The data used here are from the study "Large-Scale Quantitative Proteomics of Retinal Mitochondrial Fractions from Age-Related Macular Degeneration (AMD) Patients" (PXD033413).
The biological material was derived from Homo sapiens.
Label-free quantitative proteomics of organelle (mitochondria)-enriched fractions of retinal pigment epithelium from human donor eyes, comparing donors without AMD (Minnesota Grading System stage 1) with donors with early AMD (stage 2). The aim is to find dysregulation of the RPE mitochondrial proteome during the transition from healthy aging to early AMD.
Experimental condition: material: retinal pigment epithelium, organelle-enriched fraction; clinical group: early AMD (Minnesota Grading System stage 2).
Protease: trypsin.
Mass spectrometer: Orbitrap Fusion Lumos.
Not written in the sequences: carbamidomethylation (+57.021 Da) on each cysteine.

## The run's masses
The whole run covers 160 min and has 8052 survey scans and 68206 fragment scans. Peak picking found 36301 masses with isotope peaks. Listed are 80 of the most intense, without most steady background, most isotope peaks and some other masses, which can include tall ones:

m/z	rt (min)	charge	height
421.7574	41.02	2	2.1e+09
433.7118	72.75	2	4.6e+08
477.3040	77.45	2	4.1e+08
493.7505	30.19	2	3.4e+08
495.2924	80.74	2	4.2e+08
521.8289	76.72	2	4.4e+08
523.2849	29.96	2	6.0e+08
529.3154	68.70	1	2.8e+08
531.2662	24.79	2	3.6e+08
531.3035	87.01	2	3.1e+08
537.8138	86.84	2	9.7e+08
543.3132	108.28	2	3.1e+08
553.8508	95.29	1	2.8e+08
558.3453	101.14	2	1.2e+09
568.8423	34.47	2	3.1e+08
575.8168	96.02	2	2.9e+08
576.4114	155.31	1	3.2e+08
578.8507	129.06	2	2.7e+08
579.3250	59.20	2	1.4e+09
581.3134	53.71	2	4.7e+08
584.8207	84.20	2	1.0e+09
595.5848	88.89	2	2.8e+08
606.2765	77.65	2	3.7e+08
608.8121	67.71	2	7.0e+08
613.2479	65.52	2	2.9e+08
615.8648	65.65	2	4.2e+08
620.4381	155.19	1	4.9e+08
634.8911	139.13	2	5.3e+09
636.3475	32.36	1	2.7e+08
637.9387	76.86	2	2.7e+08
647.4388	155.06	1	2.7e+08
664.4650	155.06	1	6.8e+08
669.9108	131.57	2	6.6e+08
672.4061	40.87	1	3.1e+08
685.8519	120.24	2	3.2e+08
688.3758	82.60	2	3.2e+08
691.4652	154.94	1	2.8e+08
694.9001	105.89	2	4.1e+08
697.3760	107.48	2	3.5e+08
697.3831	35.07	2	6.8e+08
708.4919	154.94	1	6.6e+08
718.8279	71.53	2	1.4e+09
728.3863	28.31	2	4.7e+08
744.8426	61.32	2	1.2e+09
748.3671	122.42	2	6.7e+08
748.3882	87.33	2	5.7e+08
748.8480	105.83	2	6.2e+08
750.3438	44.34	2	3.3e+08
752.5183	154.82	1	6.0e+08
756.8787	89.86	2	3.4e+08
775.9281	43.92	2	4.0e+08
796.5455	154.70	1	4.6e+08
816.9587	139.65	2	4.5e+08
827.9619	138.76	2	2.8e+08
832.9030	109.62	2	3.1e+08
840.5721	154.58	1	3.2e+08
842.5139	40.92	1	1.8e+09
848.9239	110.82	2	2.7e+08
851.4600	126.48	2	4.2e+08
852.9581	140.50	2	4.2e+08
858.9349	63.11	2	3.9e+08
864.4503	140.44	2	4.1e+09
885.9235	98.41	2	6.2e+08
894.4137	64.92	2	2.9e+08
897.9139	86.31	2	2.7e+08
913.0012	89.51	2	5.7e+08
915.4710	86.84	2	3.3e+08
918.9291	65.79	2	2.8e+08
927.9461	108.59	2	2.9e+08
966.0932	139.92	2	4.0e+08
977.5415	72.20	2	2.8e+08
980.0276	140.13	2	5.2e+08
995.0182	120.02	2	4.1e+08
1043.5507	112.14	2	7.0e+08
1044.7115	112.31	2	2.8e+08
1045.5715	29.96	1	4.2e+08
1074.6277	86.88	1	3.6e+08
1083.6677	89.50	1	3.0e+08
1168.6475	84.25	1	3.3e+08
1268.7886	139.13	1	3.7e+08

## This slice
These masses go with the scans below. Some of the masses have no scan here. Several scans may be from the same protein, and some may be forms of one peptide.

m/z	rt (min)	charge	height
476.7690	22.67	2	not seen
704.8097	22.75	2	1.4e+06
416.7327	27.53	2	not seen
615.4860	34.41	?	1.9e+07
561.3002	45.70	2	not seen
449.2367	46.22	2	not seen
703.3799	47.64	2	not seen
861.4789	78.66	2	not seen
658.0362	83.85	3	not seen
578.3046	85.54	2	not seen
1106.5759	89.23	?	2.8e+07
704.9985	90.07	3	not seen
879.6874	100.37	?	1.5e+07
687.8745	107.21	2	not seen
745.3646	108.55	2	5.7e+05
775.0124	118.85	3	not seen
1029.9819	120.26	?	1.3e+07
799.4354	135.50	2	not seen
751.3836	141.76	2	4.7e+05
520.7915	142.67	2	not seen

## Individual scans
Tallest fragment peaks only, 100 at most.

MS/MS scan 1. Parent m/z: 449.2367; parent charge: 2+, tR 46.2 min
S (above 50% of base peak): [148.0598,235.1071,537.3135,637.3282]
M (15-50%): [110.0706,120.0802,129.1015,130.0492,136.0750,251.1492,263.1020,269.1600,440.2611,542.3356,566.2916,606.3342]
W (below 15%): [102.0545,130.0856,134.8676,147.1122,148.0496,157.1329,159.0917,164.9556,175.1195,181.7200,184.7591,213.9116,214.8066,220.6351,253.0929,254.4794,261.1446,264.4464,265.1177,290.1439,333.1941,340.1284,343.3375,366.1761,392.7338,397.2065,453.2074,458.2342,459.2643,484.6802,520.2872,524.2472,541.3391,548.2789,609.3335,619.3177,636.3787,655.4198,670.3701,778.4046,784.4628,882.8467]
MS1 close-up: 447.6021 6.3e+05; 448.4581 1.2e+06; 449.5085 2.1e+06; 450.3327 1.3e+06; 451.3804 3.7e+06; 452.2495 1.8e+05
Leading candidate: LHDSLAIE
ID confidence: 99%
Other candidates: nothing close
Protein: Signal peptidase complex subunit 2 (SPCS2, Q15005)
Peak assignments: Imm-E at 102.05 | Imm-H at 110.07 | y1-H2O+ at 130.05 | y1+ at 148.06 | b2+ at 251.15 | y2+ at 261.14 | b3+ at 366.18 | b4+ at 453.21 | b5-H2O+ at 548.28 | b5+ at 566.29 | a6+ at 609.33 | b6-H2O+ at 619.32 | b6+ at 637.33

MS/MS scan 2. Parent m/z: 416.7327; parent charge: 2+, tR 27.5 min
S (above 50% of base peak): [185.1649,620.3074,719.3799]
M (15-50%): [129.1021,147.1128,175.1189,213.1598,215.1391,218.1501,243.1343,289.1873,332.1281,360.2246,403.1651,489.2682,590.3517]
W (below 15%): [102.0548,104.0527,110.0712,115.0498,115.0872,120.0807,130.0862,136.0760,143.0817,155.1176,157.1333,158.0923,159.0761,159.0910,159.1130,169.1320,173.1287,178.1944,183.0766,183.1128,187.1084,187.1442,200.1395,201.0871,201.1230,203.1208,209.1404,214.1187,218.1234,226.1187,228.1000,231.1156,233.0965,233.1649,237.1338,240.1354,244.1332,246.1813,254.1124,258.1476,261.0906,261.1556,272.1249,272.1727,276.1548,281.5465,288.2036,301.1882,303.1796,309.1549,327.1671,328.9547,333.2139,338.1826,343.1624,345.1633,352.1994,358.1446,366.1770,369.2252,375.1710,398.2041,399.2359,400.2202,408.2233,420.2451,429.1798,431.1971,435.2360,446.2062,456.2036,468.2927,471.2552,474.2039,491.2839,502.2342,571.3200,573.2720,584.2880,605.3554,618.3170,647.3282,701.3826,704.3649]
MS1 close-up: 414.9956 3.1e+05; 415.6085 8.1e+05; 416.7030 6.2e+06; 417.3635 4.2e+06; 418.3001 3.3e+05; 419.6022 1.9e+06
Leading candidate: IVMEAAAK
ID confidence: 99%
Other candidates: nothing close
Protein: Aldehyde dehydrogenase family 3 member A2 (ALDH3A2, P51648)
Peak assignments: Imm-E at 102.05 | Imm-M at 104.05 | internal-AA-CO at 115.09 | y1-H2O+ at 129.10 | y1-NH3+ at 130.09 | internal-AA at 143.08 | y1+ at 147.11 | internal-EA-H2O at 183.08 | a2+ at 185.16 | y2-H2O+ at 200.14 | internal-EA at 201.09 | y2-NH3+ at 201.12 | internal-VM-CO at 203.12 | b2+ at 213.16 | internal-AAA at 214.12 | y2+ at 218.15 | internal-VM at 231.12 | internal-ME-CO at 233.10 | internal-EAA-H2O at 254.11 | internal-ME at 261.09 | internal-EAA at 272.12 | y3+ at 289.19 | internal-MEA at 332.13 | internal-EAAA at 343.16 | y4+ at 360.22 | internal-MEAA at 403.17 | precursor-NH3++ at 408.22 | internal-VMEA at 431.20 | y5-H2O+ at 471.26 | y5+ at 489.27 | y6+ at 620.31 | y7+ at 719.38
Probable co-eluting peptide: IEVASSVK (2+), giving b2+ at 243.13 | y2+ at 246.18 | y3+ at 333.21 | y4+ at 420.25 | y5+ at 491.28 | y6+ at 590.35

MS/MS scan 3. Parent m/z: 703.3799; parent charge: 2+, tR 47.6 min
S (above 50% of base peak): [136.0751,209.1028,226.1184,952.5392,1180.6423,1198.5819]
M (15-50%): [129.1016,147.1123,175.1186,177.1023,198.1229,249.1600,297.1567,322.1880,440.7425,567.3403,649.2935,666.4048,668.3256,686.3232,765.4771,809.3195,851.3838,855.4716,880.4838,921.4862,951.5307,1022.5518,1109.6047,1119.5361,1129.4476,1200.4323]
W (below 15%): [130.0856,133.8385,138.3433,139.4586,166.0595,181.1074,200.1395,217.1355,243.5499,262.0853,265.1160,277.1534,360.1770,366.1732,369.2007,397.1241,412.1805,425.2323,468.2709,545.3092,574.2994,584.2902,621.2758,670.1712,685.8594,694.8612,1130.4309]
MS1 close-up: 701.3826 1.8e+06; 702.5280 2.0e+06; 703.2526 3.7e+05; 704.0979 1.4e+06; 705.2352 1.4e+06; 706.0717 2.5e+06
Leading candidate: PQASAADVVVVHGR
ID confidence: 99%
Other candidates: nothing close
Protein: 3-ketoacyl-CoA thiolase, peroxisomal (ACAA1, P09110)
Peak assignments: y1+ at 175.12 | a2+ at 198.12 | b2+ at 226.12 | b3+ at 297.16 | b4-H2O+ at 366.17 | y3+ at 369.20 | y4+ at 468.27 | y5+ at 567.34 | y6+ at 666.40 | precursor-NH3++ at 694.86 | y7+ at 765.48 | y8+ at 880.48 | y9+ at 951.53 | y11+ at 1109.60 | y12+ at 1180.64

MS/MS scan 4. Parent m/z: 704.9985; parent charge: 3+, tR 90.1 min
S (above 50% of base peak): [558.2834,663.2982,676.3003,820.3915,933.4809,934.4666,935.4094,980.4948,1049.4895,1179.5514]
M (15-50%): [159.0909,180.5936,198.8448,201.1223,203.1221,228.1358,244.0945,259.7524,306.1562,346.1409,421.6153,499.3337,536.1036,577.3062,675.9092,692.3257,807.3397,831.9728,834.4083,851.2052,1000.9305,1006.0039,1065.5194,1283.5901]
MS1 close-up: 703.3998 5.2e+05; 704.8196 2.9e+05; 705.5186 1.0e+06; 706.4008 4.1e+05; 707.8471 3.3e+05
Leading candidate: REDFQMQLMTQFPNAEK
ID confidence: 90%
Other candidates: nothing close
Protein: Dedicator of cytokinesis protein 2 (DOCK2, Q92608)
Peak assignments: y5+ at 558.28 | b5+ at 676.30 | b6+ at 807.34 | y8+ at 934.47 | b7+ at 935.41 | y9+ at 1065.52 | b9+ at 1179.55

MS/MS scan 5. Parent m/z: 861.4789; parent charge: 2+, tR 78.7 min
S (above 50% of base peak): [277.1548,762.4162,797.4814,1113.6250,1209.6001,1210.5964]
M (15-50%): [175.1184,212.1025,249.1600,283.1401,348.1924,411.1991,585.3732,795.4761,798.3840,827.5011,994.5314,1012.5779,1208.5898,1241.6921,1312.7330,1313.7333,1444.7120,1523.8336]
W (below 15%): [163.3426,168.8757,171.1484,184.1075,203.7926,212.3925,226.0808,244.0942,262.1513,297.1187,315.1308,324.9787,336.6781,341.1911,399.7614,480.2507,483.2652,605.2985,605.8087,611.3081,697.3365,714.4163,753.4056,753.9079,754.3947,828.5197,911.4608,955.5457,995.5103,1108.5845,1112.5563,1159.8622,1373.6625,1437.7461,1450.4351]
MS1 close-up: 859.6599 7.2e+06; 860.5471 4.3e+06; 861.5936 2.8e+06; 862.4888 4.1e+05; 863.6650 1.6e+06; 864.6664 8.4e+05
Leading candidate: VVPNAQTGQLEPLLSR
ID confidence: 99%
Other candidates: nothing close
Protein: Proline dehydrogenase 1, mitochondrial (PRODH, O43272)
Peak assignments: a2+ at 171.15 | y1+ at 175.12 | y2+ at 262.15 | internal-PNA at 283.14 | internal-PNAQ at 411.20 | y5+ at 585.37 | y6+ at 714.42 | y14-H2O++ at 753.41 | y14-NH3++ at 753.91 | y14++ at 762.42 | y7+ at 827.50 | y8+ at 955.55 | y9+ at 1012.58 | y10+ at 1113.63 | y11+ at 1241.69 | y12+ at 1312.73 | y12+ isotope at 1313.73 | y14+ at 1523.83

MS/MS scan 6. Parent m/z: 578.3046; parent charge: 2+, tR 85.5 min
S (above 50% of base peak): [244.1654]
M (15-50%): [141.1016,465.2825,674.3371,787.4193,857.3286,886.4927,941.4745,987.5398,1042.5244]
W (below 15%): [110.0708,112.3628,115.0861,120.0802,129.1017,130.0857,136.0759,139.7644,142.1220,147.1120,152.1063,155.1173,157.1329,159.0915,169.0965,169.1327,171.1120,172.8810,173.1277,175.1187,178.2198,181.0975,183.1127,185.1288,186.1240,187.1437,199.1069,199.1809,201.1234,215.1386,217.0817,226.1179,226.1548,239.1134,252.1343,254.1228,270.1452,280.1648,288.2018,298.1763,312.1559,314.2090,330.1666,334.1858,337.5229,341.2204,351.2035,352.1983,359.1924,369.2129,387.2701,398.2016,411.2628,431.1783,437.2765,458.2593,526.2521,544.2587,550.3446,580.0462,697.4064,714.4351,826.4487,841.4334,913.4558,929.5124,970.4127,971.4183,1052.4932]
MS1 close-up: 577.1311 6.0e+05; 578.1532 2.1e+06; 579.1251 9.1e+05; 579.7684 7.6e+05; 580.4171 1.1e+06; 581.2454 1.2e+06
Leading candidate: LTDEFYVLR
ID confidence: 99%
Other candidates: nothing close
Protein: Nucleoredoxin-like protein 1 (NXNL1, Q96CM4)
Peak assignments: Imm-F at 120.08 | Imm-Y at 136.08 | y1+ at 175.12 | a2+ at 187.14 | b2+ at 215.14 | y2+ at 288.20 | b3-H2O+ at 312.16 | b3+ at 330.17 | y3+ at 387.27 | y4+ at 550.34 | y5+ at 697.41 | y6+ at 826.45 | y7+ at 941.47 | y8+ at 1042.52

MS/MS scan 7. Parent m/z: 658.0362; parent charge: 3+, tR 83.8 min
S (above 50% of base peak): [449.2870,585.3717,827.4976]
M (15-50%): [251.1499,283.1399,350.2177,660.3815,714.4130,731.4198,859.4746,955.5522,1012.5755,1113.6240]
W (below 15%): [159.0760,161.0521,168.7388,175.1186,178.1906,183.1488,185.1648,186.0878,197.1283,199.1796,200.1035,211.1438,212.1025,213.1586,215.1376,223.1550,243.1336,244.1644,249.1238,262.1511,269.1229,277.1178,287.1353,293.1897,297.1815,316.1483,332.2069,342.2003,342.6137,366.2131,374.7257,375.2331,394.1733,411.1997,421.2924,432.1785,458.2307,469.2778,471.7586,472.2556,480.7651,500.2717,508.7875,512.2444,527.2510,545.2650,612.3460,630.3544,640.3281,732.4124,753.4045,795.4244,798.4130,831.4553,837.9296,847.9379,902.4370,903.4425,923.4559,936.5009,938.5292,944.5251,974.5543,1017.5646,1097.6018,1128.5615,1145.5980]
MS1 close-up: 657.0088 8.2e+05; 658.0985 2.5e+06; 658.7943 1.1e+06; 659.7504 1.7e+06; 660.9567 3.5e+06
Compared with scan 5, the neutral mass is about 250.14 Da heavier. Recurring here: that scan's y1+, y2+, y5+, y6+, y7+, y8+, y9+ and y10+.
Leading candidate: HLVVPNAQTGQLEPLLSR
ID confidence: 99%
Other candidates: nothing close
Protein: Proline dehydrogenase 1, mitochondrial (PRODH, O43272)
Peak assignments: internal-TG at 159.08 | y1+ at 175.12 | internal-PL-CO at 183.15 | internal-LV-CO at 185.16 | internal-NA at 186.09 | internal-VP at 197.13 | internal-AQ at 200.10 | internal-PL at 211.14 | internal-PN at 212.10 | internal-LV at 213.16 | internal-LE-CO at 215.14 | a2+ at 223.16 | internal-LE at 243.13 | b2+ at 251.15 | y2+ at 262.15 | internal-QTG-H2O at 269.12 | internal-PNA at 283.14 | internal-QTG at 287.14 | y5++ at 293.19 | b3-H2O+ at 332.21 | b3+ at 350.22 | b7++ at 366.21 | y3+ at 375.23 | internal-PNAQ at 411.20 | a4+ at 421.29 | b4+ at 449.29 | y8-H2O++ at 469.28 | b9-H2O++ at 471.76 | b9-NH3++ at 472.26 | b9++ at 480.77 | b10-H2O++ at 500.27 | internal-PNAQT at 512.24 | y5+ at 585.37 | y11-H2O++ at 612.35 | b6+ at 660.38 | y6+ at 714.41 | b7+ at 731.42 | y14-H2O++ at 753.40 | y7+ at 827.50 | b8+ at 859.47 | y8-NH3+ at 938.53 | y8+ at 955.55 | y9+ at 1012.58 | y10+ at 1113.62 | b11+ at 1145.60

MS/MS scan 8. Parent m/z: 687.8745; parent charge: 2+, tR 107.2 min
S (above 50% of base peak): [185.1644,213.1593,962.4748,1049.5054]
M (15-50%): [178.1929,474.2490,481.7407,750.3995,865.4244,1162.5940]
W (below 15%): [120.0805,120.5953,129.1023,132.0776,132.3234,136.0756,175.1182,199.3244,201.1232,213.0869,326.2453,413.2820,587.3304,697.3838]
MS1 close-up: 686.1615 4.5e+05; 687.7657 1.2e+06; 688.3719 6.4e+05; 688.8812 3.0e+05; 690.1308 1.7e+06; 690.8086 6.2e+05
Leading candidate: VLLSPDYLPAMR
ID confidence: 99%
Other candidates: nothing close
Protein: E3 ubiquitin-protein ligase HUWE1 (HUWE1, Q7Z6Z7)
Peak assignments: Imm-Y at 136.08 | y1+ at 175.12 | a2+ at 185.16 | internal-LS at 201.12 | internal-PD at 213.09 | b2+ at 213.16 | b3+ at 326.25 | b4+ at 413.28 | y4+ at 474.25 | y8++ at 481.74 | y5+ at 587.33 | y6+ at 750.40 | y7+ at 865.42 | y8+ at 962.47 | y9+ at 1049.51 | y10+ at 1162.59

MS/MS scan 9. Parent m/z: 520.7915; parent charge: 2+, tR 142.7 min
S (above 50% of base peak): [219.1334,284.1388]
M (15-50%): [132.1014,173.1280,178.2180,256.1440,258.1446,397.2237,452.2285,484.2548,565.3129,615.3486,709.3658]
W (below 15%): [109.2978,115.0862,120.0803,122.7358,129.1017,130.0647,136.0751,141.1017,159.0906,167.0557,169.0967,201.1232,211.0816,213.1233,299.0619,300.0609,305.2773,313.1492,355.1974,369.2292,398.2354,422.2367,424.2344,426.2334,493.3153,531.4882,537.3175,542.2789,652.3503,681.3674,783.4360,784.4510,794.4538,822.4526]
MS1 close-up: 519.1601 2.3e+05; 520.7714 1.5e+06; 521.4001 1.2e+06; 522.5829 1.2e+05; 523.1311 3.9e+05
Leading candidate: SGLPAPWISL
ID confidence: 99%
Other candidates: nothing close
Protein: IgG receptor FcRn large subunit p51 (FCGRT, P55899)
Peak assignments: y1+ at 132.10 | Imm-W at 159.09 | y2-H2O+ at 201.12 | y2+ at 219.13 | b3+ at 258.14 | b4+ at 355.20 | internal-PWI at 397.22 | b5+ at 426.23 | internal-PAPW at 452.23 | internal-PWIS at 484.25 | internal-PAPWI at 565.31 | y5+ at 615.35 | a7+ at 681.37 | b7+ at 709.37 | y7+ at 783.44 | a8+ at 794.45 | b8+ at 822.45

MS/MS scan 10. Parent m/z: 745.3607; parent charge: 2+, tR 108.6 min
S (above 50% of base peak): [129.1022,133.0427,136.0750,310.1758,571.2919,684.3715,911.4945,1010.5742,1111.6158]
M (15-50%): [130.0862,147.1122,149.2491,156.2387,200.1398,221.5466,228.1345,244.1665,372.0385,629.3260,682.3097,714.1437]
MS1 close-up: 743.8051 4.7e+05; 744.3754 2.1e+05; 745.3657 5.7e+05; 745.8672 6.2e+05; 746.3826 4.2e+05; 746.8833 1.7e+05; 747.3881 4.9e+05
Leading candidate: MSCTVNLLNFYK
ID confidence: 99%
Other candidates: nothing close
Protein: Dedicator of cytokinesis protein 2 (DOCK2, Q92608)
Peak assignments: y1-H2O+ at 129.10 | y1-NH3+ at 130.09 | Imm-C(cam) at 133.04 | Imm-Y at 136.08 | y1+ at 147.11 | internal-NL-CO at 200.14 | internal-NL at 228.13 | y2+ at 310.18 | y4+ at 571.29 | y5+ at 684.37 | y7+ at 911.49 | y8+ at 1010.57 | y9+ at 1111.62

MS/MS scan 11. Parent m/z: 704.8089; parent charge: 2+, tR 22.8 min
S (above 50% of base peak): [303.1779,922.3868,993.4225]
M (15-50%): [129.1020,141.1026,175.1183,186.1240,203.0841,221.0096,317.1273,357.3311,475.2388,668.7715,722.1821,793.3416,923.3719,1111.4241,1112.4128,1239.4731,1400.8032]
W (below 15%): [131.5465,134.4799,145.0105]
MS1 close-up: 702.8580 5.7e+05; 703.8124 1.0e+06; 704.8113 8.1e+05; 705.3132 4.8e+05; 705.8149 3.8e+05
Leading candidate: MANVAENSSSDQR
ID confidence: 99%
Other candidates: nothing close
Protein: Bone morphogenetic protein 7 (BMP7, P18075)
Peak assignments: y1+ at 175.12 | b2+ at 203.08 | y2+ at 303.18 | b3+ at 317.13 | y7+ at 793.34 | y8+ at 922.39 | y9+ at 993.42

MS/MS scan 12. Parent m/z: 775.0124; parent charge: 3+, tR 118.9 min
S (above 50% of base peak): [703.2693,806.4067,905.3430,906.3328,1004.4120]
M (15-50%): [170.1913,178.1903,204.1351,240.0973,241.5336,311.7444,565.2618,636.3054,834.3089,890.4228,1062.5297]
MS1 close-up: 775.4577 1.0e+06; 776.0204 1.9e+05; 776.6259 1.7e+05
Leading candidate: CFFHQ[Ammonia-loss]MAVEQGQAGLAAMDTK
ID confidence: 35%
Other candidates: nothing close
Protein: Proline dehydrogenase 1, mitochondrial (PRODH, O43272), if the peptide is right
Peak assignments: y5+ at 565.26 | y6+ at 636.31 | b5+ at 703.27 | y8+ at 806.41 | b6+ at 834.31 | b7+ at 905.34 | b8+ at 1004.41 | y11+ at 1062.53

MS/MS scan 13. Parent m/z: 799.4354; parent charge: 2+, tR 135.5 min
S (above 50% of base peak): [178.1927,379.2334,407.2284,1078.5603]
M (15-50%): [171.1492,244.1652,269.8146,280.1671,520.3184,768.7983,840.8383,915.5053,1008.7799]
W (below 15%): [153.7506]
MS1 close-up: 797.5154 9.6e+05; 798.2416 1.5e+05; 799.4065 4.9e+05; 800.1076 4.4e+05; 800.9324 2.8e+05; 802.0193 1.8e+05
Leading candidate: [Gln->pyro-Glu]-QPVVIYSSPGVMLPK
ID confidence: 90%
Other candidates: nothing close
Protein: Carnitine O-acetyltransferase (CRAT, P43155)
Peak assignments: y2+ at 244.17 | a3+ at 280.17 | a4+ at 379.23 | b4+ at 407.23 | b5+ at 520.32 | y9+ at 915.51 | y10+ at 1078.56

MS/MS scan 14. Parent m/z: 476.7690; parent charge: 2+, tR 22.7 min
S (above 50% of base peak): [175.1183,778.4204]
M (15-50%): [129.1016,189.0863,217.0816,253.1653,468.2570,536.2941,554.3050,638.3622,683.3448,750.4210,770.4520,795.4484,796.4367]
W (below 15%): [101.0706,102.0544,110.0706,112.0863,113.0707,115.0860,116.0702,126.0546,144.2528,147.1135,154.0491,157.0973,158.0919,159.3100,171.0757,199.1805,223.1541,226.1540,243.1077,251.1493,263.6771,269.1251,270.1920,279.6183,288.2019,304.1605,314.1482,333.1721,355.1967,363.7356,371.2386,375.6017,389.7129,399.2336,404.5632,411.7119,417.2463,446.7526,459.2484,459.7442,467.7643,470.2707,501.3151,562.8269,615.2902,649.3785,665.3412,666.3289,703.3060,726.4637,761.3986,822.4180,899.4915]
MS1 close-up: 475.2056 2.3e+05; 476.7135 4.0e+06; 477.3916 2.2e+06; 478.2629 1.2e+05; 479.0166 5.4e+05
Leading candidate: LREHLER
ID confidence: 99%
Other candidates: nothing close
Protein: IgG receptor FcRn large subunit p51 (FCGRT, P55899) (or a close relative)
Peak assignments: Imm-E at 102.05 | Imm-H at 110.07 | Imm-R-NH3 at 112.09 | y1-NH3+ at 158.09 | y1+ at 175.12 | internal-HL-CO at 223.15 | internal-HL at 251.15 | b2-NH3+ at 253.17 | b2+ at 270.19 | y2+ at 304.16 | y5-H2O++ at 333.17 | a3+ at 371.24 | b6++ at 389.71 | b3+ at 399.23 | y6-NH3++ at 411.71 | y3+ at 417.25 | precursor-H2O++ at 467.76 | precursor-NH3++ at 468.26 | b4+ at 536.29 | y4+ at 554.31 | b5+ at 649.38 | y5-H2O+ at 665.34 | y5+ at 683.34 | a6+ at 750.42 | b6-NH3+ at 761.40 | b6+ at 778.42 | y6-NH3+ at 822.42

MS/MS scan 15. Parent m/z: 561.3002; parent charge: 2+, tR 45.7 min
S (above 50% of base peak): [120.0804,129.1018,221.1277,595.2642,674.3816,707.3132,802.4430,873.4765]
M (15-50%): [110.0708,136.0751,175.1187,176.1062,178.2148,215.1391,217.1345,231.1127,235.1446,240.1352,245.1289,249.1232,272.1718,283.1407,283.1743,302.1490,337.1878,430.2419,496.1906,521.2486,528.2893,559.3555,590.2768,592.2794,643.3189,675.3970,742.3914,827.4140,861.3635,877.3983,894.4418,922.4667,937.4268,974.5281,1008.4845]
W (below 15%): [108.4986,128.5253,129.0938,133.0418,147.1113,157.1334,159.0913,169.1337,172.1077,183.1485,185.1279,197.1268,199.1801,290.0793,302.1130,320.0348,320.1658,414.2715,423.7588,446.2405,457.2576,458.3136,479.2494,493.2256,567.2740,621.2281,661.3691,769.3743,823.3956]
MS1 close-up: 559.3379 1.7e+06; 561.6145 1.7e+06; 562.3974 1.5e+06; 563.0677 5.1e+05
Leading candidate: FTAQDTVAIR
ID confidence: 99%
Other candidates: nothing close
Protein: GTPase IMAP family member 5 (GIMAP5, Q96F15)
Peak assignments: Imm-F at 120.08 | y1+ at 175.12 | a2+ at 221.13 | b2-H2O+ at 231.11 | b2+ at 249.12 | b3-H2O+ at 302.15 | b3+ at 320.17 | y4+ at 458.31 | y9-NH3++ at 479.25 | y5+ at 559.36 | y6+ at 674.38 | y7+ at 802.44 | y8+ at 873.48 | y9+ at 974.53

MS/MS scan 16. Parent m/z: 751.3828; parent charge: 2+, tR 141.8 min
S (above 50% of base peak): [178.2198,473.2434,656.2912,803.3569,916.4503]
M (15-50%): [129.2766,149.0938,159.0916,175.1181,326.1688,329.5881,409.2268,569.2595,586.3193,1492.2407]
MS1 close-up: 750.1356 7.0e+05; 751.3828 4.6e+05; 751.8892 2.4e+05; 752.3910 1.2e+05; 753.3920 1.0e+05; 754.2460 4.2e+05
Leading candidate: [Glu->pyro-Glu]-ELTFLLFSCPHR
ID confidence: 65%
Other candidates: nothing close
Protein: IgG receptor FcRn large subunit p51 (FCGRT, P55899), if the peptide is right
Peak assignments: y1+ at 175.12 | b3+ at 326.17 | y3+ at 409.23 | b4+ at 473.24 | y4+ at 569.26 | b5+ at 586.32 | y5+ at 656.29 | y6+ at 803.36 | y7+ at 916.45

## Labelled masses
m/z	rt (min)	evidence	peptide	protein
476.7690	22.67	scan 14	LREHLER	FCGRT (or a close relative)
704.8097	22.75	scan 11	MANVAENSSSDQR	BMP7
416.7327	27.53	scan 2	IVMEAAAK	ALDH3A2
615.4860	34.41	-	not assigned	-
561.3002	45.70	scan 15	FTAQDTVAIR	GIMAP5
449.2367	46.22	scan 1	LHDSLAIE	SPCS2
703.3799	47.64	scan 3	PQASAADVVVVHGR	ACAA1
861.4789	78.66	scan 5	VVPNAQTGQLEPLLSR	PRODH
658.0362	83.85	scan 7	HLVVPNAQTGQLEPLLSR	PRODH
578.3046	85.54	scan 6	LTDEFYVLR	NXNL1
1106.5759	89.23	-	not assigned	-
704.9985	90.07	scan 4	REDFQMQLMTQFPNAEK	DOCK2
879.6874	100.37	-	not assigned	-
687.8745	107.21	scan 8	VLLSPDYLPAMR	HUWE1
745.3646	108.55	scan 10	MSCTVNLLNFYK	DOCK2
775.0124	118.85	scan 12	CFFHQ[Ammonia-loss]MAVEQGQAGLAAMDTK (only a guess)	PRODH, if the peptide is right
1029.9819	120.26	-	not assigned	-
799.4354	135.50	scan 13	[Gln->pyro-Glu]-QPVVIYSSPGVMLPK	CRAT
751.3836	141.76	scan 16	[Glu->pyro-Glu]-ELTFLLFSCPHR (uncertain)	FCGRT, if the peptide is right
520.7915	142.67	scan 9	SGLPAPWISL	FCGRT

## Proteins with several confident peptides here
- Scans 4 and 10: 2 peptides of Dedicator of cytokinesis protein 2 (DOCK2, Q92608). These scans cover residues 1201-1212 and 1371-1387 of its 1830 residues.
- Scans 5 and 7: 2 peptides of Proline dehydrogenase 1, mitochondrial (PRODH, O43272). These scans cover residues 330-347 of its 600 residues. Scan 12 may belong here too.
- Scans 9 and 14: 2 peptides of IgG receptor FcRn large subunit p51 (FCGRT, P55899). These scans cover residues 186-192 and 326-335 of its 365 residues. 1 of the peptides could also come from a close relative. Scan 16 may belong here too.